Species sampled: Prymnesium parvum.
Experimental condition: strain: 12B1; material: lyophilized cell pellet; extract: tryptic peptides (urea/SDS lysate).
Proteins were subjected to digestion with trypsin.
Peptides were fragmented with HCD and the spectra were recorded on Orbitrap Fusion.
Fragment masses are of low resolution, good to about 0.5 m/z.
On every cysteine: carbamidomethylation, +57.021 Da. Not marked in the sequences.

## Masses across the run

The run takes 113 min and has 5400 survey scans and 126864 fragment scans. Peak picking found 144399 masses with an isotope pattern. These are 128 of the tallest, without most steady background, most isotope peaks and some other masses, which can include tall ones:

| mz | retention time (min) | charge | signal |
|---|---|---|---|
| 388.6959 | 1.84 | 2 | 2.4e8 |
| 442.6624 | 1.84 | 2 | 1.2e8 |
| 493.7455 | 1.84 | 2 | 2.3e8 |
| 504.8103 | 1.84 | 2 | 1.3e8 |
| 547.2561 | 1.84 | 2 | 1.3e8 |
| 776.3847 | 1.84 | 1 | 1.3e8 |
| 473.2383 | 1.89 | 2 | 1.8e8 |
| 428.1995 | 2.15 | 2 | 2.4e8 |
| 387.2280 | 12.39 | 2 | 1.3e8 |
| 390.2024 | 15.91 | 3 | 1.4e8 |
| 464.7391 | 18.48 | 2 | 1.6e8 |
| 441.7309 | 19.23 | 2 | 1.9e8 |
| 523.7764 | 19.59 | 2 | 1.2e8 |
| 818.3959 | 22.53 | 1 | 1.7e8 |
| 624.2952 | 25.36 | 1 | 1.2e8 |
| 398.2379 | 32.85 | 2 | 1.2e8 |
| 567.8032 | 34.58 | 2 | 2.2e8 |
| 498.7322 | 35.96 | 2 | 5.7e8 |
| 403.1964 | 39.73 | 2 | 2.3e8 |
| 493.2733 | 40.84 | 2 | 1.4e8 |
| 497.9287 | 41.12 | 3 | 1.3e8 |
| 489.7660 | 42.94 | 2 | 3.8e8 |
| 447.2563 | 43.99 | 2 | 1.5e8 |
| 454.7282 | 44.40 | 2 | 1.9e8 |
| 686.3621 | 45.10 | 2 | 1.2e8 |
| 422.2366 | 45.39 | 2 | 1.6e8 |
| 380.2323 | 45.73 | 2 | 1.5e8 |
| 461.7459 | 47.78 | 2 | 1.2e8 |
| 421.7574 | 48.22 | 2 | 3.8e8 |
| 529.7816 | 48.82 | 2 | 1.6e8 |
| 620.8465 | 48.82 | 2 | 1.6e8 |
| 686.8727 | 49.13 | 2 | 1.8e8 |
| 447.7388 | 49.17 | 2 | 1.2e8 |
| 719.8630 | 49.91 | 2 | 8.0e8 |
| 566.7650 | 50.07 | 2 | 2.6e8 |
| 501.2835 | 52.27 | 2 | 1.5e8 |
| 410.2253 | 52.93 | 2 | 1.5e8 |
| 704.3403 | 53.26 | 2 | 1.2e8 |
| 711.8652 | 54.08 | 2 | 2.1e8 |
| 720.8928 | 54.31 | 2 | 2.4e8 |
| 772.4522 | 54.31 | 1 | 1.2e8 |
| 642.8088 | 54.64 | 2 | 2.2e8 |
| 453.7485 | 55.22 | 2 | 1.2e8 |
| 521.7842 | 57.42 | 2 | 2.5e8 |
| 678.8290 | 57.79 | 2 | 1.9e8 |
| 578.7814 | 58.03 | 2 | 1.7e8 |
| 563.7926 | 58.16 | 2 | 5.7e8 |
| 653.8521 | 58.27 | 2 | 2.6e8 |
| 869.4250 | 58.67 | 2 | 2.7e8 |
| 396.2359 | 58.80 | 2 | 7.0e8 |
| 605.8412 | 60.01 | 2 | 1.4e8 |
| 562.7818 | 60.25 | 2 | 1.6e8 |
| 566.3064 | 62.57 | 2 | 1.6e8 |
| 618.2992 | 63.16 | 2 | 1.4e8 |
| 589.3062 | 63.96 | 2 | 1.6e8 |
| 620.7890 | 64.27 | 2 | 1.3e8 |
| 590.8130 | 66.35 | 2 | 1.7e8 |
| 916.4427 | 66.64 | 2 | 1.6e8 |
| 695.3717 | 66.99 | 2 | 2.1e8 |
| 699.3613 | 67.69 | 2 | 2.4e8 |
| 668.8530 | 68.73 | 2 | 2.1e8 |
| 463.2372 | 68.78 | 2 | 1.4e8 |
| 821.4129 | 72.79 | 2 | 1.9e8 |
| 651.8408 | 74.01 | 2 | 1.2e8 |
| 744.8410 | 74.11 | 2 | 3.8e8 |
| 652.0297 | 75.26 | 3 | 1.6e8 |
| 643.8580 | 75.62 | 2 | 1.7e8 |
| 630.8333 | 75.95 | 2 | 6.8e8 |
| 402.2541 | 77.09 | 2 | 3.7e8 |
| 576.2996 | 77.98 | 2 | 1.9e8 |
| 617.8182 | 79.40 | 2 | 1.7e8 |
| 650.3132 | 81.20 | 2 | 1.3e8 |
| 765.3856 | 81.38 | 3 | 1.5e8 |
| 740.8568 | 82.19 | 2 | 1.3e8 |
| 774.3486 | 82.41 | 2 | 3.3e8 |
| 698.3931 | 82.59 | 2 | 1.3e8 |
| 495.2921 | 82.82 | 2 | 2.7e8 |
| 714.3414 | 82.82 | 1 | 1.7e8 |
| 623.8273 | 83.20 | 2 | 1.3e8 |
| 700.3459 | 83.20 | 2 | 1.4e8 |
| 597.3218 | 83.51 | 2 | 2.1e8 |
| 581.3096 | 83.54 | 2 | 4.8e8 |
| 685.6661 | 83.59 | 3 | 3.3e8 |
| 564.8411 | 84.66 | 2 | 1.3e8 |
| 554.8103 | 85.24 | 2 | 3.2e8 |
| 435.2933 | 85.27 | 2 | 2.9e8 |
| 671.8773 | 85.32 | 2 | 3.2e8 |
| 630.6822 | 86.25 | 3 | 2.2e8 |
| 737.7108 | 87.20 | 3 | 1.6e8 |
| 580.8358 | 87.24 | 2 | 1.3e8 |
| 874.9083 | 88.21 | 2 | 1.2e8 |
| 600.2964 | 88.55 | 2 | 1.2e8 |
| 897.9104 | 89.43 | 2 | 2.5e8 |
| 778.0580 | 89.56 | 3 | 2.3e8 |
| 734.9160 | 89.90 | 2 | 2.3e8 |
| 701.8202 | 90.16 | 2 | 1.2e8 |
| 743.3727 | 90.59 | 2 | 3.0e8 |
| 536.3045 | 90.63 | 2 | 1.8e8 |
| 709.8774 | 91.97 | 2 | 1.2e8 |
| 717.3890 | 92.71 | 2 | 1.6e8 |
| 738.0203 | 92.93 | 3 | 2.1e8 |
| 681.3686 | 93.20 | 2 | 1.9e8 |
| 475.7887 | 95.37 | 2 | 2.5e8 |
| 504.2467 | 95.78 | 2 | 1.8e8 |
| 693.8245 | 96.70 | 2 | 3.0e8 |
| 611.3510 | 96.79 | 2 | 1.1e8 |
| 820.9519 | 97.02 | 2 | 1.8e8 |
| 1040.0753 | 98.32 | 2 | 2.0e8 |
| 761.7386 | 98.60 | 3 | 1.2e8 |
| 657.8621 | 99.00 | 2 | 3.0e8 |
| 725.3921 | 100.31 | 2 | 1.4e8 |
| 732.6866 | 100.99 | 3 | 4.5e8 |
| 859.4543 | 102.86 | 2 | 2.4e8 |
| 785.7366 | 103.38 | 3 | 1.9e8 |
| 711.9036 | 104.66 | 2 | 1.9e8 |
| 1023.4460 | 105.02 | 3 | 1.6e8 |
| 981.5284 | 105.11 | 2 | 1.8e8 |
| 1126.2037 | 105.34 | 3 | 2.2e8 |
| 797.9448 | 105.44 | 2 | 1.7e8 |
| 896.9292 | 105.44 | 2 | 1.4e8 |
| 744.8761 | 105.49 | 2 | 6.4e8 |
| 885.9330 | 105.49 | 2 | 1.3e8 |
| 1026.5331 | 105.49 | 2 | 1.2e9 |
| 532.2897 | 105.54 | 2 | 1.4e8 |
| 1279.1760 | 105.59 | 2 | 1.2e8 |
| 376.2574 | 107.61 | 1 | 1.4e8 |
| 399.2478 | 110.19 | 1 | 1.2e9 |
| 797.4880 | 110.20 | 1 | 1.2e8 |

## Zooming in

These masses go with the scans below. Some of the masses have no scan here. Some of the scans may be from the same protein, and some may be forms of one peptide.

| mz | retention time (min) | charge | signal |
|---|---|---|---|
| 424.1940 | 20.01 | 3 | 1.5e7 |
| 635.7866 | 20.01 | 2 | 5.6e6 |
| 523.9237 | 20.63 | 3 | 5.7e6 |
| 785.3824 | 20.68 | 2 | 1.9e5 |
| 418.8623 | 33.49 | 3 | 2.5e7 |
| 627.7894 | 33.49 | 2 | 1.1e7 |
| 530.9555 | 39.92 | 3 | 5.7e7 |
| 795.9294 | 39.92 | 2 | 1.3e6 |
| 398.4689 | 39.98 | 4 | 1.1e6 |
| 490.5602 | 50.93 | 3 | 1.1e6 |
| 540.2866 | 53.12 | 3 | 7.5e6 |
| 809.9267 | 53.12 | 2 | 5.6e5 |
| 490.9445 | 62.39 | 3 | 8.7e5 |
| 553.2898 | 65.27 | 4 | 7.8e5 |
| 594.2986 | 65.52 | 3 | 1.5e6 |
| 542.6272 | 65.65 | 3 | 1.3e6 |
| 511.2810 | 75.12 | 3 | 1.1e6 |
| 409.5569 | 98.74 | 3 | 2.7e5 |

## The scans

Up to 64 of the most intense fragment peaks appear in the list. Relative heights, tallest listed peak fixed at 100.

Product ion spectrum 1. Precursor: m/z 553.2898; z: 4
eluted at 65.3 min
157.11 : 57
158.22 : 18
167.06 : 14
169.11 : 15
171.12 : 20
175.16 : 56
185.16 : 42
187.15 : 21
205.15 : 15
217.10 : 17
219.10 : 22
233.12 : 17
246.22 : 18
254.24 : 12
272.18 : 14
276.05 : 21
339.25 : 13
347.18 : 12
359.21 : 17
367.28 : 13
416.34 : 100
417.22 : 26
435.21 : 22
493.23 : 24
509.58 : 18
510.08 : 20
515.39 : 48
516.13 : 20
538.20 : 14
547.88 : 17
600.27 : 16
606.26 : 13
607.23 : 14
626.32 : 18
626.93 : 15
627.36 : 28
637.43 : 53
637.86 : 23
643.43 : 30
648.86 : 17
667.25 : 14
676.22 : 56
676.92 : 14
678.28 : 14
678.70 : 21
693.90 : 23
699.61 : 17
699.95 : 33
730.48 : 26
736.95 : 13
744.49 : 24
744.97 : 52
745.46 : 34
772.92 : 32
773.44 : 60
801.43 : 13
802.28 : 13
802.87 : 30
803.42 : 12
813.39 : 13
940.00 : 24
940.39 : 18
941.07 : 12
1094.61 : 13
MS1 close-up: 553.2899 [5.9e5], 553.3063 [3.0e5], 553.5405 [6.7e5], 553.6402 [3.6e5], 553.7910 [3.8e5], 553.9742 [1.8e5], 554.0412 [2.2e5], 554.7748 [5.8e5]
Proposed sequence: IAM[+15.9949]GAFDHTRPPVASGAVGLAR - almost certain
From: Medium-chain specific acyl-CoA dehydrogenase, mitochondrial (AB1Y20_004922, A0AB34J0A0)
Peak assignments:
157.11 : 57 y1-H2O or a2
158.22 : 18 none
167.06 : 14 none
169.11 : 15 none
171.12 : 20 none
175.16 : 56 y1
185.16 : 42 b2
187.15 : 21 none
205.15 : 15 none
217.10 : 17 none
219.10 : 22 none
233.12 : 17 none
246.22 : 18 y2
254.24 : 12 none
272.18 : 14 none
276.05 : 21 none
339.25 : 13 none
347.18 : 12 none
359.21 : 17 y3
367.28 : 13 none
416.34 : 100 y4
417.22 : 26 y4 M+1
435.21 : 22 none
493.23 : 24 none
509.58 : 18 none
510.08 : 20 none
515.39 : 48 y5
516.13 : 20 none
538.20 : 14 none
547.88 : 17 y12(2+)
600.27 : 16 none
606.26 : 13 none
607.23 : 14 b11(2+) or b6
626.32 : 18 none
626.93 : 15 none
627.36 : 28 y19(3+)
637.43 : 53 none
637.86 : 23 none
643.43 : 30 y7
648.86 : 17 none
667.25 : 14 none
676.22 : 56 y20(3+) or y14(2+)
676.92 : 14 none
678.28 : 14 none
678.70 : 21 none
693.90 : 23 none
699.61 : 17 none
699.95 : 33 y21(3+)
730.48 : 26 y8
736.95 : 13 none
744.49 : 24 none
744.97 : 52 y15(2+)
745.46 : 34 none
772.92 : 32 none
773.44 : 60 none
801.43 : 13 y9
802.28 : 13 none
802.87 : 30 y16(2+)
803.42 : 12 none
813.39 : 13 none
940.00 : 24 y19(2+)
940.39 : 18 none
941.07 : 12 none
1094.61 : 13 y12

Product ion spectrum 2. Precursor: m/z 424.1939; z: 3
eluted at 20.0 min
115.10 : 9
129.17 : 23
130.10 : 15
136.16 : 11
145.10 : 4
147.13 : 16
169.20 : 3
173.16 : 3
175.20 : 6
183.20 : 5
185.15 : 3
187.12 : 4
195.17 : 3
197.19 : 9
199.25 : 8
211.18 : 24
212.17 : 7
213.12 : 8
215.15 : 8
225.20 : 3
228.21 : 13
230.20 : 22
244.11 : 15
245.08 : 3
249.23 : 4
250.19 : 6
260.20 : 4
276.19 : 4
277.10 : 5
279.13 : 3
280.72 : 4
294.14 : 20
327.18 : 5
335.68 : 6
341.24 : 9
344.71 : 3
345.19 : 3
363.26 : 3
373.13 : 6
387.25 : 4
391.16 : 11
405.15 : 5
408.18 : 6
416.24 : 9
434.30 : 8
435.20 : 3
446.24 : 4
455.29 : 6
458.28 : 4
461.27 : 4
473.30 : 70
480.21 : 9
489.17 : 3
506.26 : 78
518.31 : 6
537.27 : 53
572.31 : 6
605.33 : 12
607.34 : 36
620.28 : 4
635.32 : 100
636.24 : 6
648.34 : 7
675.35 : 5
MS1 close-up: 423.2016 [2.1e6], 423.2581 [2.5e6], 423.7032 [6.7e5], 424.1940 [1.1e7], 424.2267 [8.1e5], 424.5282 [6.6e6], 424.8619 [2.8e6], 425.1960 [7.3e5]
Proposed sequence: ARYDEVGGEM[+15.9949]K - almost certain
From: Tr-type G domain-containing protein (AB1Y20_019518, A0AB34JRC3)
Peak assignments:
115.10 : 9 none
129.17 : 23 y1-H2O
130.10 : 15 none
136.16 : 11 imm Y
145.10 : 4 none
147.13 : 16 y1
169.20 : 3 none
173.16 : 3 none
175.20 : 6 none
183.20 : 5 none
185.15 : 3 none
187.12 : 4 none
195.17 : 3 none
197.19 : 9 none
199.25 : 8 none
211.18 : 24 b2-NH3
212.17 : 7 none
213.12 : 8 none
215.15 : 8 none
225.20 : 3 none
228.21 : 13 b2
230.20 : 22 none
244.11 : 15 none
245.08 : 3 none
249.23 : 4 none
250.19 : 6 none
260.20 : 4 none
276.19 : 4 y2-H2O
277.10 : 5 y2-NH3
279.13 : 3 none
280.72 : 4 none
294.14 : 20 y2
327.18 : 5 none
335.68 : 6 none
341.24 : 9 none
344.71 : 3 none
345.19 : 3 none
363.26 : 3 a3
373.13 : 6 none
387.25 : 4 none
391.16 : 11 b3
405.15 : 5 y3-H2O
408.18 : 6 none
416.24 : 9 none
434.30 : 8 none
435.20 : 3 none
446.24 : 4 none
455.29 : 6 none
458.28 : 4 none
461.27 : 4 none
473.30 : 70 none
480.21 : 9 y4
489.17 : 3 none
506.26 : 78 b4
518.31 : 6 none
537.27 : 53 y5
572.31 : 6 none
605.33 : 12 none
607.34 : 36 none
620.28 : 4 none
635.32 : 100 b5
636.24 : 6 none
648.34 : 7 none
675.35 : 5 none

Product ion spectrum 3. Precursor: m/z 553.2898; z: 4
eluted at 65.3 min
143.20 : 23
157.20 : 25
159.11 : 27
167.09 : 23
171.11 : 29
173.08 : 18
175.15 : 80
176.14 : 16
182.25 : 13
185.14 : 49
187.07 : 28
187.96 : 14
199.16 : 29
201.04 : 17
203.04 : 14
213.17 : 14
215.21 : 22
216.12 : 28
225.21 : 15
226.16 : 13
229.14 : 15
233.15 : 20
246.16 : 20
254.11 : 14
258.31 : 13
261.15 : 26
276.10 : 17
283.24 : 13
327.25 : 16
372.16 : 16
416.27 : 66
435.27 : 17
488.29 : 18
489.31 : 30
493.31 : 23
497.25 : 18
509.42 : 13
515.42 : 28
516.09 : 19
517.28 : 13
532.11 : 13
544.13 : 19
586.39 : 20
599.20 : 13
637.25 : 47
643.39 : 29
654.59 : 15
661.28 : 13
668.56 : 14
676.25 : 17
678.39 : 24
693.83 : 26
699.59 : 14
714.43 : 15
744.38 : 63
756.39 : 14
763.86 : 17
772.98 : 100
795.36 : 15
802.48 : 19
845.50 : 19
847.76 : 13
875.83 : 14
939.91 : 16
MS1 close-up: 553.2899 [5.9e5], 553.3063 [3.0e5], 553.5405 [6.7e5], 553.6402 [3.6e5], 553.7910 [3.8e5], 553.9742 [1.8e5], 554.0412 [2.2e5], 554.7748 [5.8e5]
The same precursor as scan 1 and at about the same time. The peaks in common include that scan's b2, y1, y2, y4, y5, y7 and y16(2+).
Proposed sequence: IAM[+15.9949]GAFDHTRPPVASGAVGLAR - almost certain
From: Medium-chain specific acyl-CoA dehydrogenase, mitochondrial (AB1Y20_004922, A0AB34J0A0)
Peak assignments:
143.20 : 23 none
157.20 : 25 a2 or y1-H2O
159.11 : 27 none
167.09 : 23 b2-H2O
171.11 : 29 none
173.08 : 18 none
175.15 : 80 y1
176.14 : 16 none
182.25 : 13 none
185.14 : 49 b2
187.07 : 28 none
187.96 : 14 none
199.16 : 29 none
201.04 : 17 none
203.04 : 14 none
213.17 : 14 none
215.21 : 22 none
216.12 : 28 none
225.21 : 15 none
226.16 : 13 none
229.14 : 15 y2-NH3
233.15 : 20 none
246.16 : 20 y2
254.11 : 14 none
258.31 : 13 y5(2+)
261.15 : 26 none
276.10 : 17 none
283.24 : 13 none
327.25 : 16 none
372.16 : 16 none
416.27 : 66 y4
435.27 : 17 none
488.29 : 18 none
489.31 : 30 none
493.31 : 23 none
497.25 : 18 none
509.42 : 13 none
515.42 : 28 y5
516.09 : 19 none
517.28 : 13 none
532.11 : 13 none
544.13 : 19 none
586.39 : 20 y6
599.20 : 13 none
637.25 : 47 none
643.39 : 29 y7
654.59 : 15 none
661.28 : 13 none
668.56 : 14 none
676.25 : 17 none
678.39 : 24 none
693.83 : 26 none
699.59 : 14 none
714.43 : 15 none
744.38 : 63 none
756.39 : 14 none
763.86 : 17 none
772.98 : 100 none
795.36 : 15 none
802.48 : 19 y16(2+)
845.50 : 19 none
847.76 : 13 none
875.83 : 14 none
939.91 : 16 none

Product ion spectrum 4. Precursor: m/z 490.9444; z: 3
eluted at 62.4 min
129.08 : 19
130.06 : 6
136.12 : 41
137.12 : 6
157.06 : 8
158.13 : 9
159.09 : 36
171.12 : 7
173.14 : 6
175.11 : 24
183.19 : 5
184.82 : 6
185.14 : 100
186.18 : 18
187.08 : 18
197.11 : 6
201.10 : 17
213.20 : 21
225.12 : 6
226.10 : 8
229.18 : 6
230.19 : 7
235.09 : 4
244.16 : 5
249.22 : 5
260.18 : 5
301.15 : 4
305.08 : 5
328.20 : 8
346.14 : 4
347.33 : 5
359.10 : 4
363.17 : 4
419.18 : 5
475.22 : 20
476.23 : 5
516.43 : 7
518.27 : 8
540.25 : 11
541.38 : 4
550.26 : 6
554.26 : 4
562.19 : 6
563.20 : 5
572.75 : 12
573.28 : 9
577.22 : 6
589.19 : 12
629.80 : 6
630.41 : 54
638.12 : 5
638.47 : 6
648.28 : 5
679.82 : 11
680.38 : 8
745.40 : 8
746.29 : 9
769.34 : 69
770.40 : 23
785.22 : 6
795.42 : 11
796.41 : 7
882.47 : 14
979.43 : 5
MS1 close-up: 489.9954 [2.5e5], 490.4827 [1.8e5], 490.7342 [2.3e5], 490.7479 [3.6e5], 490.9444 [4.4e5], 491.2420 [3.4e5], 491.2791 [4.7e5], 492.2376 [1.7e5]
Proposed sequence: no confident match

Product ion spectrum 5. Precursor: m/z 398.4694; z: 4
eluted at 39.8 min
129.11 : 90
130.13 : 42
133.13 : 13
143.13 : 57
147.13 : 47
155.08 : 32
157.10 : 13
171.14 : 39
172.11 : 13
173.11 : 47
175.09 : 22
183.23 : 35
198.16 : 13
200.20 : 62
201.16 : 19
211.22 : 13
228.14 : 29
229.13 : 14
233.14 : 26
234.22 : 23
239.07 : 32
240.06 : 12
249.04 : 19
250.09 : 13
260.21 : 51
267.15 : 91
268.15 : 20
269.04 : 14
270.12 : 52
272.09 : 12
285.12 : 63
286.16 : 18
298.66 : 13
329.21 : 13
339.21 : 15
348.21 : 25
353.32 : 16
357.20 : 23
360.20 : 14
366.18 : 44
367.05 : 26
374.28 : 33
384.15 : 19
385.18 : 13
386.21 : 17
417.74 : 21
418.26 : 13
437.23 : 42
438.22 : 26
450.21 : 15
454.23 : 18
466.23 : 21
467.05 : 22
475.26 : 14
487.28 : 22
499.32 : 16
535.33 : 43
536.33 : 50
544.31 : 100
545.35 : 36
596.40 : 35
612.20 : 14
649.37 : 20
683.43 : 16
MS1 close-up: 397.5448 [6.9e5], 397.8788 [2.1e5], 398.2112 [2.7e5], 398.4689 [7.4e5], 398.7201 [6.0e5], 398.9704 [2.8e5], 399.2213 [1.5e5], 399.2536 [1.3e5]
Proposed sequence: HEVAKPGDNVGLNIK - almost certain
From: Tr-type G domain-containing protein (AB1Y20_019518, A0AB34JRC3)
Peak assignments:
129.11 : 90 y1-H2O
130.13 : 42 none
133.13 : 13 none
143.13 : 57 none
147.13 : 47 y1
155.08 : 32 none
157.10 : 13 none
171.14 : 39 none
172.11 : 13 none
173.11 : 47 none
175.09 : 22 none
183.23 : 35 none
198.16 : 13 none
200.20 : 62 none
201.16 : 19 none
211.22 : 13 none
228.14 : 29 none
229.13 : 14 none
233.14 : 26 none
234.22 : 23 none
239.07 : 32 a2
240.06 : 12 none
249.04 : 19 none
250.09 : 13 none
260.21 : 51 y2
267.15 : 91 b2
268.15 : 20 none
269.04 : 14 none
270.12 : 52 none
272.09 : 12 none
285.12 : 63 none
286.16 : 18 none
298.66 : 13 none
329.21 : 13 none
339.21 : 15 none
348.21 : 25 b3-H2O
353.32 : 16 none
357.20 : 23 y3-NH3
360.20 : 14 b7(2+)
366.18 : 44 b3
367.05 : 26 none
374.28 : 33 y3
384.15 : 19 none
385.18 : 13 none
386.21 : 17 none
417.74 : 21 b8(2+)
418.26 : 13 none
437.23 : 42 b4
438.22 : 26 none
450.21 : 15 none
454.23 : 18 none
466.23 : 21 none
467.05 : 22 none
475.26 : 14 none
487.28 : 22 y4
499.32 : 16 none
535.33 : 43 none
536.33 : 50 none
544.31 : 100 y5
545.35 : 36 y5 M+1
596.40 : 35 none
612.20 : 14 none
649.37 : 20 none
683.43 : 16 none

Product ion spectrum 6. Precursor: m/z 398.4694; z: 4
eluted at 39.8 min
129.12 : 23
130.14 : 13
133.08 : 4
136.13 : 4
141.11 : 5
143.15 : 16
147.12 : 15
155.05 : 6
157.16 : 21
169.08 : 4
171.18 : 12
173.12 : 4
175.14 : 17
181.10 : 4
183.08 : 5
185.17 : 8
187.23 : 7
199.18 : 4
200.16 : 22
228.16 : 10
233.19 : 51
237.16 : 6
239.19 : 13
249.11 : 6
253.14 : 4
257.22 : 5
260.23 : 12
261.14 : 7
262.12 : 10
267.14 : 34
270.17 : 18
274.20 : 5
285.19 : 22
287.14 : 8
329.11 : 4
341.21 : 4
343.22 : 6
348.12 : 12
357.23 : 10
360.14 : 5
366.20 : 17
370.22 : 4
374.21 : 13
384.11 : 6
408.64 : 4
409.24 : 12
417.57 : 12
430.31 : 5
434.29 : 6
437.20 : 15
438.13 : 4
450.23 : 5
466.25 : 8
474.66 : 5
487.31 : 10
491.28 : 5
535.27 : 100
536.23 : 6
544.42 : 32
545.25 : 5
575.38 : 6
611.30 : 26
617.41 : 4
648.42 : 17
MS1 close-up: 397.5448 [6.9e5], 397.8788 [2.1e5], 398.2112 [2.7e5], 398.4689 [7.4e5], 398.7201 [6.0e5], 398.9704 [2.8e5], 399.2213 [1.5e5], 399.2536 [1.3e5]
Same precursor as scan 5 and at about the same time. Shared peaks include scan 5's b2, b3, b4, y1, y2, y3, y4 and y5.
Proposed sequence: HEVAKPGDNVGLNIK - almost certain
From: Tr-type G domain-containing protein (AB1Y20_019518, A0AB34JRC3)
Peak assignments:
129.12 : 23 y1-H2O
130.14 : 13 none
133.08 : 4 none
136.13 : 4 none
141.11 : 5 none
143.15 : 16 none
147.12 : 15 y1
155.05 : 6 none
157.16 : 21 none
169.08 : 4 none
171.18 : 12 none
173.12 : 4 none
175.14 : 17 none
181.10 : 4 none
183.08 : 5 none
185.17 : 8 none
187.23 : 7 none
199.18 : 4 none
200.16 : 22 none
228.16 : 10 none
233.19 : 51 none
237.16 : 6 none
239.19 : 13 a2
249.11 : 6 b2-H2O
253.14 : 4 none
257.22 : 5 none
260.23 : 12 y2
261.14 : 7 none
262.12 : 10 none
267.14 : 34 b2
270.17 : 18 none
274.20 : 5 none
285.19 : 22 none
287.14 : 8 none
329.11 : 4 none
341.21 : 4 none
343.22 : 6 none
348.12 : 12 b3-H2O
357.23 : 10 y3-NH3
360.14 : 5 none
366.20 : 17 b3
370.22 : 4 none
374.21 : 13 y3
384.11 : 6 none
408.64 : 4 none
409.24 : 12 none
417.57 : 12 none
430.31 : 5 none
434.29 : 6 none
437.20 : 15 b4
438.13 : 4 b4 M+1
450.23 : 5 none
466.25 : 8 none
474.66 : 5 none
487.31 : 10 y4
491.28 : 5 none
535.27 : 100 none
536.23 : 6 none
544.42 : 32 y5
545.25 : 5 y5 M+1
575.38 : 6 none
611.30 : 26 none
617.41 : 4 none
648.42 : 17 none

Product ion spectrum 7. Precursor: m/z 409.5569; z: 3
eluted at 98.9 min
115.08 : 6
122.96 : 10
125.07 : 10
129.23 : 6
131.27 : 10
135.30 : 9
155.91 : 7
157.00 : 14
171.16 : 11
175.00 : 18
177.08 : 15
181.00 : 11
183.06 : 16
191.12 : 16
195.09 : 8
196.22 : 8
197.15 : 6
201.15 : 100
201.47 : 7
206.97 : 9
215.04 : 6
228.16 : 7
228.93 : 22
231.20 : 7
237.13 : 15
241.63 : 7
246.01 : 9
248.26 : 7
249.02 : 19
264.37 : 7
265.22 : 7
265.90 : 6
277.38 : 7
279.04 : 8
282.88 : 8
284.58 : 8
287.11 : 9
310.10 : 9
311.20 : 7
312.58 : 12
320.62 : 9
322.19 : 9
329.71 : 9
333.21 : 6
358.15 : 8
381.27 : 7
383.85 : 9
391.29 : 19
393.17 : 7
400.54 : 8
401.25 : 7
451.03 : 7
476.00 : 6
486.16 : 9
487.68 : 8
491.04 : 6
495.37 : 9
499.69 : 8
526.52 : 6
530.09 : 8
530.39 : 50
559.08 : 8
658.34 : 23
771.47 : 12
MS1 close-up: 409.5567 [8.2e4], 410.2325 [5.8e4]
Proposed sequence: DLVGALQHAFR - highly likely
From: PPM-type phosphatase domain-containing protein (AB1Y20_021115, A0AB34JHV5)
Peak assignments:
115.08 : 6 none
122.96 : 10 none
125.07 : 10 none
129.23 : 6 none
131.27 : 10 none
135.30 : 9 none
155.91 : 7 none
157.00 : 14 none
171.16 : 11 none
175.00 : 18 y1
177.08 : 15 none
181.00 : 11 none
183.06 : 16 none
191.12 : 16 none
195.09 : 8 none
196.22 : 8 none
197.15 : 6 none
201.15 : 100 a2
201.47 : 7 none
206.97 : 9 none
215.04 : 6 none
228.16 : 7 none
228.93 : 22 b5(2+) or b2
231.20 : 7 none
237.13 : 15 none
241.63 : 7 none
246.01 : 9 none
248.26 : 7 none
249.02 : 19 none
264.37 : 7 none
265.22 : 7 none
265.90 : 6 none
277.38 : 7 none
279.04 : 8 none
282.88 : 8 none
284.58 : 8 none
287.11 : 9 none
310.10 : 9 b3-H2O
311.20 : 7 none
312.58 : 12 none
320.62 : 9 none
322.19 : 9 y2
329.71 : 9 y5(2+)
333.21 : 6 none
358.15 : 8 none
381.27 : 7 none
383.85 : 9 none
391.29 : 19 none
393.17 : 7 y3
400.54 : 8 none
401.25 : 7 none
451.03 : 7 none
476.00 : 6 none
486.16 : 9 none
487.68 : 8 none
491.04 : 6 none
495.37 : 9 none
499.69 : 8 y9(2+)
526.52 : 6 none
530.09 : 8 none
530.39 : 50 y4
559.08 : 8 none
658.34 : 23 y5
771.47 : 12 y6

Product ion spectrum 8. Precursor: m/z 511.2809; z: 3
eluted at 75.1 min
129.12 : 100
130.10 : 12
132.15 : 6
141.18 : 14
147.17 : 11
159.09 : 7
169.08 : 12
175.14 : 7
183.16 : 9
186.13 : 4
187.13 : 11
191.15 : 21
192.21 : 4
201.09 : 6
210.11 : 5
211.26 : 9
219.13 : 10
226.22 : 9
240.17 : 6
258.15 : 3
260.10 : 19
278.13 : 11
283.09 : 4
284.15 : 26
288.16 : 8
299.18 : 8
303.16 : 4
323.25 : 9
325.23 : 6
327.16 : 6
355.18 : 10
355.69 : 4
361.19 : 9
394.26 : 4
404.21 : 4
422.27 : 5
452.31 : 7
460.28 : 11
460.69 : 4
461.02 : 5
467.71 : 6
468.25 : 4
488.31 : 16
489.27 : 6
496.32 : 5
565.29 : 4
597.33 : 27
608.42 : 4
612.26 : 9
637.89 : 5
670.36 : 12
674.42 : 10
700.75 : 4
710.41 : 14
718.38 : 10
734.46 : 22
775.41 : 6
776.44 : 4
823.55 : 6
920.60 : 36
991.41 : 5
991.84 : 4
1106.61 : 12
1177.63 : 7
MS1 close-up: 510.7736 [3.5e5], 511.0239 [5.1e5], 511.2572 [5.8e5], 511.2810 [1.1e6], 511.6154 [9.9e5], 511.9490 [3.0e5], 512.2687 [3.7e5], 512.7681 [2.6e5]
Proposed sequence: [+42.0106]-SKPADAPIIHVWR - almost certain
From: Uncharacterized protein (AB1Y20_002256, A0AB34J8F7)
Peak assignments:
129.12 : 100 b2(2+)
130.10 : 12 none
132.15 : 6 none
141.18 : 14 none
147.17 : 11 none
159.09 : 7 imm W
169.08 : 12 none
175.14 : 7 y1
183.16 : 9 none
186.13 : 4 none
187.13 : 11 none
191.15 : 21 none
192.21 : 4 none
201.09 : 6 none
210.11 : 5 none
211.26 : 9 none
219.13 : 10 none
226.22 : 9 none
240.17 : 6 b2-H2O
258.15 : 3 b2
260.10 : 19 none
278.13 : 11 none
283.09 : 4 none
284.15 : 26 none
288.16 : 8 none
299.18 : 8 y4(2+)
303.16 : 4 none
323.25 : 9 none
325.23 : 6 none
327.16 : 6 a3
355.18 : 10 b3 or b7(2+)
355.69 : 4 none
361.19 : 9 y2
394.26 : 4 none
404.21 : 4 none
422.27 : 5 none
452.31 : 7 none
460.28 : 11 y3
460.69 : 4 none
461.02 : 5 y7(2+)
467.71 : 6 none
468.25 : 4 none
488.31 : 16 none
489.27 : 6 none
496.32 : 5 y8(2+)
565.29 : 4 none
597.33 : 27 y4
608.42 : 4 none
612.26 : 9 b6
637.89 : 5 y11(2+)
670.36 : 12 b12-H2O(2+)
674.42 : 10 none
700.75 : 4 none
710.41 : 14 y5
718.38 : 10 none
734.46 : 22 none
775.41 : 6 none
776.44 : 4 none
823.55 : 6 y6
920.60 : 36 y7
991.41 : 5 none
991.84 : 4 none
1106.61 : 12 y9
1177.63 : 7 y10

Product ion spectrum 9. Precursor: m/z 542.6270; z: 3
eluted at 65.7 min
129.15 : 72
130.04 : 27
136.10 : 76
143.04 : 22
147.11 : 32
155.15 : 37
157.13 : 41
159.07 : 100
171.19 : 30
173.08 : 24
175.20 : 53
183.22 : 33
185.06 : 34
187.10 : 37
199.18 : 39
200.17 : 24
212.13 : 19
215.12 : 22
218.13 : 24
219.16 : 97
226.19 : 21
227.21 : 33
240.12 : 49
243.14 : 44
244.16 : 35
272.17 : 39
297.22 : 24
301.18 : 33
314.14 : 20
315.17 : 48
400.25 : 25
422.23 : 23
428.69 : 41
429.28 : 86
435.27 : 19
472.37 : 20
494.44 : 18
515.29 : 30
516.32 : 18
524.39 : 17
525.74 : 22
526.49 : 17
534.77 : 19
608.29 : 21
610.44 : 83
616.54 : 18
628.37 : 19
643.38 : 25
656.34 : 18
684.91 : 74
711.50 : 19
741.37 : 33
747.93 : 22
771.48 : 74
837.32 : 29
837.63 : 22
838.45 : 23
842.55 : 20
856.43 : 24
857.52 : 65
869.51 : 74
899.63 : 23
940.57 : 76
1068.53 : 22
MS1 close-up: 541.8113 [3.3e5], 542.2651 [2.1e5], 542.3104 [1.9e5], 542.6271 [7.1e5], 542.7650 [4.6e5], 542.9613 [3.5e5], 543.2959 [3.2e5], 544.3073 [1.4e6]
Proposed sequence: GSLGGWQAGTTPLKPR - almost certain
From: Prolyl endopeptidase (AB1Y20_008671, A0AB34ITX2)
Peak assignments:
129.15 : 72 none
130.04 : 27 none
136.10 : 76 none
143.04 : 22 none
147.11 : 32 none
155.15 : 37 none
157.13 : 41 y1-H2O
159.07 : 100 imm W
171.19 : 30 none
173.08 : 24 none
175.20 : 53 y1
183.22 : 33 none
185.06 : 34 none
187.10 : 37 none
199.18 : 39 none
200.17 : 24 none
212.13 : 19 none
215.12 : 22 none
218.13 : 24 none
219.16 : 97 none
226.19 : 21 none
227.21 : 33 none
240.12 : 49 b3-H2O
243.14 : 44 none
244.16 : 35 none
272.17 : 39 y2
297.22 : 24 none
301.18 : 33 none
314.14 : 20 none
315.17 : 48 b4
400.25 : 25 y3
422.23 : 23 none
428.69 : 41 none
429.28 : 86 none
435.27 : 19 y8(2+)
472.37 : 20 none
494.44 : 18 none
515.29 : 30 none
516.32 : 18 none
524.39 : 17 none
525.74 : 22 none
526.49 : 17 none
534.77 : 19 y10(2+)
608.29 : 21 none
610.44 : 83 y5
616.54 : 18 none
628.37 : 19 none
643.38 : 25 none
656.34 : 18 y12(2+)
684.91 : 74 y13(2+)
711.50 : 19 y6
741.37 : 33 y14(2+)
747.93 : 22 none
771.48 : 74 none
837.32 : 29 none
837.63 : 22 none
838.45 : 23 none
842.55 : 20 none
856.43 : 24 none
857.52 : 65 none
869.51 : 74 y8
899.63 : 23 none
940.57 : 76 y9
1068.53 : 22 y10

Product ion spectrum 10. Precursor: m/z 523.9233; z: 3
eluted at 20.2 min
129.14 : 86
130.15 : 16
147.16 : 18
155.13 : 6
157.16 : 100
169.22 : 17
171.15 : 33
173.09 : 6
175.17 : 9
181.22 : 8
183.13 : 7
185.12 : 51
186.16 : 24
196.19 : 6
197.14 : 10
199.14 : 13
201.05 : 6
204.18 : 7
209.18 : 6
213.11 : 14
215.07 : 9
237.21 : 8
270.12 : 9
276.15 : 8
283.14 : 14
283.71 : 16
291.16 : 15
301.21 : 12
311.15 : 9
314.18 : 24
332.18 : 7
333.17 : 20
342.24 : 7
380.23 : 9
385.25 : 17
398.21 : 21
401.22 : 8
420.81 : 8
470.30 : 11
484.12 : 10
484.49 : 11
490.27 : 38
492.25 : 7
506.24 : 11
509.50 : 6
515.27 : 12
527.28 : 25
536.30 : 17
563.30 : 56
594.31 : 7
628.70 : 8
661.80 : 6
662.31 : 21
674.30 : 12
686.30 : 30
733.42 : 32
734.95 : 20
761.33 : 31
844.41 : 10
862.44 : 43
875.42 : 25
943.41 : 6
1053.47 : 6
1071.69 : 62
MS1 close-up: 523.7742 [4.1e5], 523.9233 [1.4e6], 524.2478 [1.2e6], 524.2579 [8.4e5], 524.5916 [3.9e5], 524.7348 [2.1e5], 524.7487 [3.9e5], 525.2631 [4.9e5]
Proposed sequence: TPDGKPVNSFGHGEK - almost certain
From: inorganic diphosphatase (AB1Y20_007923, A0AB34IS95)
Peak assignments:
129.14 : 86 y1-H2O
130.15 : 16 none
147.16 : 18 y1
155.13 : 6 none
157.16 : 100 none
169.22 : 17 none
171.15 : 33 a2
173.09 : 6 none
175.17 : 9 none
181.22 : 8 b2-H2O
183.13 : 7 none
185.12 : 51 none
186.16 : 24 none
196.19 : 6 none
197.14 : 10 none
199.14 : 13 b2
201.05 : 6 none
204.18 : 7 none
209.18 : 6 none
213.11 : 14 none
215.07 : 9 none
237.21 : 8 none
270.12 : 9 none
276.15 : 8 y2
283.14 : 14 none
283.71 : 16 none
291.16 : 15 none
301.21 : 12 none
311.15 : 9 none
314.18 : 24 b3
332.18 : 7 none
333.17 : 20 y3
342.24 : 7 none
380.23 : 9 none
385.25 : 17 none
398.21 : 21 none
401.22 : 8 none
420.81 : 8 none
470.30 : 11 y4
484.12 : 10 none
484.49 : 11 none
490.27 : 38 y14(3+)
492.25 : 7 none
506.24 : 11 none
509.50 : 6 none
515.27 : 12 none
527.28 : 25 y5
536.30 : 17 y10(2+)
563.30 : 56 none
594.31 : 7 none
628.70 : 8 y12(2+)
661.80 : 6 none
662.31 : 21 none
674.30 : 12 y6
686.30 : 30 y13(2+)
733.42 : 32 none
734.95 : 20 y14(2+)
761.33 : 31 y7
844.41 : 10 none
862.44 : 43 none
875.42 : 25 y8
943.41 : 6 none
1053.47 : 6 y10-H2O
1071.69 : 62 y10

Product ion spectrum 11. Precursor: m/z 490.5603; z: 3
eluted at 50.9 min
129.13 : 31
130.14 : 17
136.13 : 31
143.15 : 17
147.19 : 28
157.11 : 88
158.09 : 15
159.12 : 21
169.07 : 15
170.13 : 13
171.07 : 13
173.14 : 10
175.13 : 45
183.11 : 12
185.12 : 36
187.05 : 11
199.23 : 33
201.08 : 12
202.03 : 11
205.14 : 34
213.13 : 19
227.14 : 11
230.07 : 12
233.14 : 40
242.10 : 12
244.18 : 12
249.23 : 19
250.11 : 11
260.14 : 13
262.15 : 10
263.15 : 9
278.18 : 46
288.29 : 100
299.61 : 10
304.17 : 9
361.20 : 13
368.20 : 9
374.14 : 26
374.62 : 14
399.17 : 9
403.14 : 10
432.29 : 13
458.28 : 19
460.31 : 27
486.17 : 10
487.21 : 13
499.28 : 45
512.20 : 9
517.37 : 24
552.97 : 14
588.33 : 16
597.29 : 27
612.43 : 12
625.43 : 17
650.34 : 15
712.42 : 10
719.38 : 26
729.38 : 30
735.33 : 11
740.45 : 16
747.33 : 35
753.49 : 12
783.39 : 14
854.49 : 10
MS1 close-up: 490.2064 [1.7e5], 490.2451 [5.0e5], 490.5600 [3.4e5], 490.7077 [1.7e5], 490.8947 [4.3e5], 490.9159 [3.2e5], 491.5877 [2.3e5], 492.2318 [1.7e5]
Proposed sequence: LADGSNEWHGDLR - almost certain
From: GCK domain-containing protein (AB1Y20_016786, A0AB34IBZ2)
Peak assignments:
129.13 : 31 none
130.14 : 17 none
136.13 : 31 none
143.15 : 17 none
147.19 : 28 none
157.11 : 88 a2 or y1-H2O
158.09 : 15 none
159.12 : 21 imm W
169.07 : 15 none
170.13 : 13 none
171.07 : 13 none
173.14 : 10 none
175.13 : 45 y1
183.11 : 12 none
185.12 : 36 b2
187.05 : 11 none
199.23 : 33 none
201.08 : 12 none
202.03 : 11 none
205.14 : 34 none
213.13 : 19 none
227.14 : 11 none
230.07 : 12 none
233.14 : 40 none
242.10 : 12 none
244.18 : 12 none
249.23 : 19 none
250.11 : 11 none
260.14 : 13 none
262.15 : 10 none
263.15 : 9 none
278.18 : 46 none
288.29 : 100 y2
299.61 : 10 none
304.17 : 9 none
361.20 : 13 none
368.20 : 9 none
374.14 : 26 none
374.62 : 14 none
399.17 : 9 none
403.14 : 10 y3
432.29 : 13 none
458.28 : 19 none
460.31 : 27 y4
486.17 : 10 none
487.21 : 13 none
499.28 : 45 none
512.20 : 9 none
517.37 : 24 none
552.97 : 14 none
588.33 : 16 none
597.29 : 27 y5
612.43 : 12 none
625.43 : 17 none
650.34 : 15 none
712.42 : 10 none
719.38 : 26 none
729.38 : 30 none
735.33 : 11 none
740.45 : 16 none
747.33 : 35 none
753.49 : 12 none
783.39 : 14 y6
854.49 : 10 none

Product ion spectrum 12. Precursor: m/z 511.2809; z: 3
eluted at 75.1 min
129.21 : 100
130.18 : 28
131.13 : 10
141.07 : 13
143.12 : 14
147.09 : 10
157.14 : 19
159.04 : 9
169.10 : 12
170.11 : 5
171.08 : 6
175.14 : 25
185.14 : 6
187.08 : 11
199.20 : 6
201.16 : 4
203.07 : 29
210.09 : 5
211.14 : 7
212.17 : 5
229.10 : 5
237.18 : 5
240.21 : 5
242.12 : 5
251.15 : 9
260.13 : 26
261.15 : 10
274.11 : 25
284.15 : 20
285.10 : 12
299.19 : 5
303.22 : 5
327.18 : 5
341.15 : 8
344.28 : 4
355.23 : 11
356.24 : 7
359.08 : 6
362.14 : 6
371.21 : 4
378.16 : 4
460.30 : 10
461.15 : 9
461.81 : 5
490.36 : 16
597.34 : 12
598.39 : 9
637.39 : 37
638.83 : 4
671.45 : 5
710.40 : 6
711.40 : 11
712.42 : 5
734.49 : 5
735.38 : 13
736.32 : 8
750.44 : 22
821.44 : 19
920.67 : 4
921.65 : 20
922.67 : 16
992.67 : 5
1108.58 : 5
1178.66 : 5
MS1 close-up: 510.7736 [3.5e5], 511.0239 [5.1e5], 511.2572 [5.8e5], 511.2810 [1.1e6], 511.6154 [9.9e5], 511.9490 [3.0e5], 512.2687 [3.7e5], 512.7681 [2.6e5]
The same precursor as scan 8 and at about the same time. The peaks in common include scan 8's b2(2+), y1, y3, y4, y4(2+), y5 and y7.
Proposed sequence: [+42.0106]-SKPADAPIIHVWR - almost certain
From: Uncharacterized protein (AB1Y20_002256, A0AB34J8F7)
Peak assignments:
129.21 : 100 b2(2+)
130.18 : 28 none
131.13 : 10 none
141.07 : 13 none
143.12 : 14 none
147.09 : 10 none
157.14 : 19 y1-H2O
159.04 : 9 imm W
169.10 : 12 none
170.11 : 5 none
171.08 : 6 none
175.14 : 25 y1
185.14 : 6 none
187.08 : 11 none
199.20 : 6 none
201.16 : 4 none
203.07 : 29 none
210.09 : 5 none
211.14 : 7 none
212.17 : 5 none
229.10 : 5 none
237.18 : 5 none
240.21 : 5 b2-H2O
242.12 : 5 none
251.15 : 9 none
260.13 : 26 none
261.15 : 10 none
274.11 : 25 none
284.15 : 20 none
285.10 : 12 none
299.19 : 5 y4(2+)
303.22 : 5 none
327.18 : 5 a3
341.15 : 8 none
344.28 : 4 y2-NH3
355.23 : 11 b3 or b7(2+)
356.24 : 7 none
359.08 : 6 none
362.14 : 6 none
371.21 : 4 none
378.16 : 4 none
460.30 : 10 y3
461.15 : 9 none
461.81 : 5 none
490.36 : 16 none
597.34 : 12 y4
598.39 : 9 none
637.39 : 37 y11(2+)
638.83 : 4 none
671.45 : 5 none
710.40 : 6 y5
711.40 : 11 none
712.42 : 5 none
734.49 : 5 none
735.38 : 13 none
736.32 : 8 none
750.44 : 22 none
821.44 : 19 none
920.67 : 4 y7
921.65 : 20 none
922.67 : 16 none
992.67 : 5 none
1108.58 : 5 none
1178.66 : 5 none

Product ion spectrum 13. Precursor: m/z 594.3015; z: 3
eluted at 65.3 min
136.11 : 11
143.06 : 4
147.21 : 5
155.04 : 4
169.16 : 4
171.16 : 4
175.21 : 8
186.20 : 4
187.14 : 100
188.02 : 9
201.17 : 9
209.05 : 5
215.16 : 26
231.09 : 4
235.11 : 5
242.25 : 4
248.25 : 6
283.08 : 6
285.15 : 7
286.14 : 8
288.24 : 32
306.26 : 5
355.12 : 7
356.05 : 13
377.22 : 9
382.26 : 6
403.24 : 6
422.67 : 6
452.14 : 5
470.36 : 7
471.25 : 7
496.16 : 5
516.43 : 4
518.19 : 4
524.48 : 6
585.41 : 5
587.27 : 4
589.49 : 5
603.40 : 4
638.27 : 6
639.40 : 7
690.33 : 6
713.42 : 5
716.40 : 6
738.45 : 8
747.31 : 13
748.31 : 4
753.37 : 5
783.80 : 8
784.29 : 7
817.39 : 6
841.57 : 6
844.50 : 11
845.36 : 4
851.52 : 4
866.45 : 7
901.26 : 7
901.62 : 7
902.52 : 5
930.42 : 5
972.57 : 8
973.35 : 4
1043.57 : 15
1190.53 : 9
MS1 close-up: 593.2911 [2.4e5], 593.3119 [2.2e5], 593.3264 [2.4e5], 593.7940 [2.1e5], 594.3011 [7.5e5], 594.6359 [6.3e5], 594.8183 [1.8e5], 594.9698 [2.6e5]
Proposed sequence: TIAPAHFAAGPGTADDLR - almost certain
From: Uncharacterized protein (AB1Y20_006692, A0AB34J1D2)
Peak assignments:
136.11 : 11 none
143.06 : 4 none
147.21 : 5 none
155.04 : 4 none
169.16 : 4 none
171.16 : 4 none
175.21 : 8 y1
186.20 : 4 none
187.14 : 100 a2
188.02 : 9 none
201.17 : 9 none
209.05 : 5 none
215.16 : 26 b2
231.09 : 4 none
235.11 : 5 none
242.25 : 4 none
248.25 : 6 none
283.08 : 6 none
285.15 : 7 none
286.14 : 8 b3
288.24 : 32 y2
306.26 : 5 none
355.12 : 7 none
356.05 : 13 none
377.22 : 9 none
382.26 : 6 none
403.24 : 6 y3
422.67 : 6 none
452.14 : 5 none
470.36 : 7 none
471.25 : 7 none
496.16 : 5 none
516.43 : 4 none
518.19 : 4 none
524.48 : 6 none
585.41 : 5 none
587.27 : 4 none
589.49 : 5 y5
603.40 : 4 none
638.27 : 6 none
639.40 : 7 none
690.33 : 6 y6
713.42 : 5 none
716.40 : 6 none
738.45 : 8 b7
747.31 : 13 y7
748.31 : 4 none
753.37 : 5 none
783.80 : 8 none
784.29 : 7 none
817.39 : 6 none
841.57 : 6 none
844.50 : 11 y8
845.36 : 4 y8 M+1
851.52 : 4 none
866.45 : 7 none
901.26 : 7 none
901.62 : 7 y9
902.52 : 5 none
930.42 : 5 none
972.57 : 8 y10
973.35 : 4 none
1043.57 : 15 y11
1190.53 : 9 y12

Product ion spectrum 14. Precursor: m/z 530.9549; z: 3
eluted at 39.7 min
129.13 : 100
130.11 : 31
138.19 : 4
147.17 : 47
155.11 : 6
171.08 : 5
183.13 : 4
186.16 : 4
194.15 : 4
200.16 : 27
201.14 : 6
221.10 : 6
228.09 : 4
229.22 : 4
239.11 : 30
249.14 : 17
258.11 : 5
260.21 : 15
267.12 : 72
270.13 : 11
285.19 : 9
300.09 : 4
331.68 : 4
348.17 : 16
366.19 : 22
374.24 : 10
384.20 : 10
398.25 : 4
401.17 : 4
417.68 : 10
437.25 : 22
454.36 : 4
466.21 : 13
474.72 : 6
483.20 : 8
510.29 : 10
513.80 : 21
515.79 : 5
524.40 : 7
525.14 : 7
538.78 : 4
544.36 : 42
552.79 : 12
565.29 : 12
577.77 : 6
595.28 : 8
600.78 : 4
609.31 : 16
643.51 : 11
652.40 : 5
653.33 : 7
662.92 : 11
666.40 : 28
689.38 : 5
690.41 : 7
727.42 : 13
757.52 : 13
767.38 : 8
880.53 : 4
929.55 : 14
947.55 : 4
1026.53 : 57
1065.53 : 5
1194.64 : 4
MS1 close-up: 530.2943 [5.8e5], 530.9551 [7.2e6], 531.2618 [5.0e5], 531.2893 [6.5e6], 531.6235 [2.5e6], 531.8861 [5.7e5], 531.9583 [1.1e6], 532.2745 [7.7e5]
The same neutral mass as scan 5, at another charge and at about the same time. The peaks in common include scan 5's b2, b3, b4, b8(2+), y1, y2, y3 and y5.
Proposed sequence: HEVAKPGDNVGLNIK - almost certain
From: Tr-type G domain-containing protein (AB1Y20_019518, A0AB34JRC3)
Peak assignments:
129.13 : 100 y1-H2O
130.11 : 31 none
138.19 : 4 none
147.17 : 47 y1
155.11 : 6 none
171.08 : 5 none
183.13 : 4 none
186.16 : 4 none
194.15 : 4 none
200.16 : 27 none
201.14 : 6 none
221.10 : 6 none
228.09 : 4 none
229.22 : 4 none
239.11 : 30 a2
249.14 : 17 b2-H2O
258.11 : 5 none
260.21 : 15 y2
267.12 : 72 b2
270.13 : 11 none
285.19 : 9 none
300.09 : 4 none
331.68 : 4 b6(2+)
348.17 : 16 b3-H2O
366.19 : 22 b3
374.24 : 10 y3
384.20 : 10 none
398.25 : 4 none
401.17 : 4 none
417.68 : 10 b8(2+)
437.25 : 22 b4
454.36 : 4 none
466.21 : 13 b9-NH3(2+) or b9-H2O(2+)
474.72 : 6 b9(2+)
483.20 : 8 none
510.29 : 10 none
513.80 : 21 y10(2+)
515.79 : 5 none
524.40 : 7 b10(2+)
525.14 : 7 none
538.78 : 4 none
544.36 : 42 y5
552.79 : 12 b11(2+)
565.29 : 12 b5
577.77 : 6 y11(2+)
595.28 : 8 none
600.78 : 4 none
609.31 : 16 b12(2+)
643.51 : 11 y6
652.40 : 5 none
653.33 : 7 none
662.92 : 11 y13(2+)
666.40 : 28 b13(2+)
689.38 : 5 none
690.41 : 7 none
727.42 : 13 y14(2+)
757.52 : 13 y7
767.38 : 8 none
880.53 : 4 none
929.55 : 14 y9
947.55 : 4 none
1026.53 : 57 y10
1065.53 : 5 none
1194.64 : 4 none

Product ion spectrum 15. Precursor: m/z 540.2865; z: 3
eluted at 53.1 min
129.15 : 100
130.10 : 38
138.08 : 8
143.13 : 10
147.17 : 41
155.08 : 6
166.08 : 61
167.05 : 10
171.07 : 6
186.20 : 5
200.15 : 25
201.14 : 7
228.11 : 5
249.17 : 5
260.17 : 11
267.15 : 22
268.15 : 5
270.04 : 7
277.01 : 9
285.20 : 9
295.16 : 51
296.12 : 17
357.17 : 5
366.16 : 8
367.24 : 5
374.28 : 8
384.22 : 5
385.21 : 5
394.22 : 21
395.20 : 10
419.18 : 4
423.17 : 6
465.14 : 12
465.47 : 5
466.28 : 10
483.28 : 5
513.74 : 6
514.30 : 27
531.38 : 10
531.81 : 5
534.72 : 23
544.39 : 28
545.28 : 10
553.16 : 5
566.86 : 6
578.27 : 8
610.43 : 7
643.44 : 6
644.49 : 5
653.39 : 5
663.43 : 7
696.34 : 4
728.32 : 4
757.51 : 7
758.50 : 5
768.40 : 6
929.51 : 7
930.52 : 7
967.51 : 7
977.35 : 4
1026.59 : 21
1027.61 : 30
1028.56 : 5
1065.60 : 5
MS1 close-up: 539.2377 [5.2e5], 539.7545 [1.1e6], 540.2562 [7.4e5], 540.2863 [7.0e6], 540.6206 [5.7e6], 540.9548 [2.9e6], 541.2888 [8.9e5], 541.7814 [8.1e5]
Relative to scan 5, this peptide measures about 27.99 Da heavier. The peaks in common include scan 5's y1, y2, y3 and y5. Moved by the same mass: scan 5's b2 to 295.16, b3 to 394.22.
Proposed sequence: [+27.9949]-HEVAKPGDNVGLNIK - highly likely
From: Tr-type G domain-containing protein (AB1Y20_019518, A0AB34JRC3)
Peak assignments:
129.15 : 100 y1-H2O
130.10 : 38 none
138.08 : 8 a1
143.13 : 10 none
147.17 : 41 y1
155.08 : 6 none
166.08 : 61 b1
167.05 : 10 none
171.07 : 6 none
186.20 : 5 none
200.15 : 25 none
201.14 : 7 none
228.11 : 5 none
249.17 : 5 none
260.17 : 11 y2
267.15 : 22 a2
268.15 : 5 none
270.04 : 7 none
277.01 : 9 none
285.20 : 9 none
295.16 : 51 b2
296.12 : 17 none
357.17 : 5 none
366.16 : 8 a3
367.24 : 5 none
374.28 : 8 y3
384.22 : 5 none
385.21 : 5 none
394.22 : 21 b3
395.20 : 10 none
419.18 : 4 none
423.17 : 6 none
465.14 : 12 none
465.47 : 5 y9(2+)
466.28 : 10 none
483.28 : 5 none
513.74 : 6 y10(2+)
514.30 : 27 none
531.38 : 10 none
531.81 : 5 none
534.72 : 23 precursor-H2O(3+)
544.39 : 28 y5
545.28 : 10 y5 M+1
553.16 : 5 none
566.86 : 6 b11(2+)
578.27 : 8 none
610.43 : 7 none
643.44 : 6 y6
644.49 : 5 none
653.39 : 5 none
663.43 : 7 none
696.34 : 4 none
728.32 : 4 none
757.51 : 7 y7
758.50 : 5 none
768.40 : 6 none
929.51 : 7 y9
930.52 : 7 none
967.51 : 7 none
977.35 : 4 none
1026.59 : 21 y10
1027.61 : 30 none
1028.56 : 5 none
1065.60 : 5 none

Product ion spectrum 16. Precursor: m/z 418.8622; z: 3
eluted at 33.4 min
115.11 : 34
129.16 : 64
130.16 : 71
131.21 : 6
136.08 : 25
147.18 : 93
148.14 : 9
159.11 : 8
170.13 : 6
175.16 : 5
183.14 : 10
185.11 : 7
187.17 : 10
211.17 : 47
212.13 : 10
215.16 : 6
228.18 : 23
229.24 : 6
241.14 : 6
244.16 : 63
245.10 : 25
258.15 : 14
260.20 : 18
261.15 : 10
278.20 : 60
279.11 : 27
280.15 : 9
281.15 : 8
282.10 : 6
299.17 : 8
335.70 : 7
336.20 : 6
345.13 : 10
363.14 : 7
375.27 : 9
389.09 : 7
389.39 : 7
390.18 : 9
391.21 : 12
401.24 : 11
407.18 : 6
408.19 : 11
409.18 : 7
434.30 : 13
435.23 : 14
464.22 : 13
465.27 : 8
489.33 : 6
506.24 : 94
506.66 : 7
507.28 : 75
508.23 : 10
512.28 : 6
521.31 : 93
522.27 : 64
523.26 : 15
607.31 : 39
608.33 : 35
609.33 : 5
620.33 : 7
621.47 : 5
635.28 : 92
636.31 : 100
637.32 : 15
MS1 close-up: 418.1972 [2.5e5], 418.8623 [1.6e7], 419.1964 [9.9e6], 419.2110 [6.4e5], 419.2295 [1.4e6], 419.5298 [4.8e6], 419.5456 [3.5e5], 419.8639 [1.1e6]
Relative to scan 2, the neutral mass is about 16.00 Da lighter. The peaks in common include scan 2's b2, b3, b4, b5 and y1. Shifted by that mass: scan 2's y2 to 278.20, y4 to 464.22, y5 to 521.31.
Proposed sequence: ARYDEVGGEMK - almost certain
From: Tr-type G domain-containing protein (AB1Y20_019518, A0AB34JRC3)
Peak assignments:
115.11 : 34 none
129.16 : 64 y1-H2O
130.16 : 71 none
131.21 : 6 none
136.08 : 25 imm Y
147.18 : 93 y1
148.14 : 9 none
159.11 : 8 none
170.13 : 6 none
175.16 : 5 none
183.14 : 10 none
185.11 : 7 none
187.17 : 10 none
211.17 : 47 b2-NH3
212.13 : 10 none
215.16 : 6 none
228.18 : 23 b2
229.24 : 6 none
241.14 : 6 none
244.16 : 63 none
245.10 : 25 none
258.15 : 14 none
260.20 : 18 y2-H2O
261.15 : 10 none
278.20 : 60 y2
279.11 : 27 none
280.15 : 9 none
281.15 : 8 none
282.10 : 6 none
299.17 : 8 none
335.70 : 7 none
336.20 : 6 none
345.13 : 10 none
363.14 : 7 none
375.27 : 9 y7(2+)
389.09 : 7 none
389.39 : 7 none
390.18 : 9 y3-NH3
391.21 : 12 b3
401.24 : 11 none
407.18 : 6 y3
408.19 : 11 none
409.18 : 7 none
434.30 : 13 none
435.23 : 14 none
464.22 : 13 y4
465.27 : 8 none
489.33 : 6 none
506.24 : 94 b4
506.66 : 7 none
507.28 : 75 none
508.23 : 10 none
512.28 : 6 none
521.31 : 93 y5
522.27 : 64 none
523.26 : 15 none
607.31 : 39 none
608.33 : 35 none
609.33 : 5 none
620.33 : 7 y6
621.47 : 5 none
635.28 : 92 b5
636.31 : 100 none
637.32 : 15 none

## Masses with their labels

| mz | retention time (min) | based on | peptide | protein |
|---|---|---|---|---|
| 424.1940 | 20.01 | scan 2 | ARYDEVGGEM[+15.9949]K | Tr-type G domain-containing protein (A0AB34JRC3) |
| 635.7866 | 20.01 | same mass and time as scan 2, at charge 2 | ARYDEVGGEM[+15.9949]K | Tr-type G domain-containing protein (A0AB34JRC3) |
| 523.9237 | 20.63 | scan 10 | TPDGKPVNSFGHGEK | inorganic diphosphatase (A0AB34IS95) |
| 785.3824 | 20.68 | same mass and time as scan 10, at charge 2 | TPDGKPVNSFGHGEK | inorganic diphosphatase (A0AB34IS95) |
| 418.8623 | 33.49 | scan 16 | ARYDEVGGEMK | Tr-type G domain-containing protein (A0AB34JRC3) |
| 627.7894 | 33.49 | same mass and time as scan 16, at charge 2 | ARYDEVGGEMK | Tr-type G domain-containing protein (A0AB34JRC3) |
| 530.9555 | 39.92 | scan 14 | HEVAKPGDNVGLNIK | Tr-type G domain-containing protein (A0AB34JRC3) |
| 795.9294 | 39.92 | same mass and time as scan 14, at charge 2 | HEVAKPGDNVGLNIK | Tr-type G domain-containing protein (A0AB34JRC3) |
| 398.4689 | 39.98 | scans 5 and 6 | HEVAKPGDNVGLNIK | Tr-type G domain-containing protein (A0AB34JRC3) |
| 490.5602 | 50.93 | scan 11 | LADGSNEWHGDLR | GCK domain-containing protein (A0AB34IBZ2) |
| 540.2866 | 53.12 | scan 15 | [+27.9949]-HEVAKPGDNVGLNIK | Tr-type G domain-containing protein (A0AB34JRC3) |
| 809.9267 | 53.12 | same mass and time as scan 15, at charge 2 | [+27.9949]-HEVAKPGDNVGLNIK | Tr-type G domain-containing protein (A0AB34JRC3) |
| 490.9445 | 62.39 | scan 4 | unknown | - |
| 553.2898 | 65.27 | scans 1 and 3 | IAM[+15.9949]GAFDHTRPPVASGAVGLAR | Medium-chain specific acyl-CoA dehydrogenase, mitochondrial (A0AB34J0A0) |
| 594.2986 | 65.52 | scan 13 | TIAPAHFAAGPGTADDLR | Uncharacterized protein (A0AB34J1D2) |
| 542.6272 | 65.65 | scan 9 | GSLGGWQAGTTPLKPR | Prolyl endopeptidase (A0AB34ITX2) |
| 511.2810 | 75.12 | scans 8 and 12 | [+42.0106]-SKPADAPIIHVWR | Uncharacterized protein (A0AB34J8F7) |
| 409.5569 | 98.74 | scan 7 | DLVGALQHAFR | PPM-type phosphatase domain-containing protein (A0AB34JHV5) |

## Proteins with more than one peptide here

- Scans 2, 5, 6, 14, 15 and 16: 2 peptides of Tr-type G domain-containing protein (AB1Y20_019518, A0AB34JRC3). These scans cover residues 175-185 and 319-333 of its 478 residues.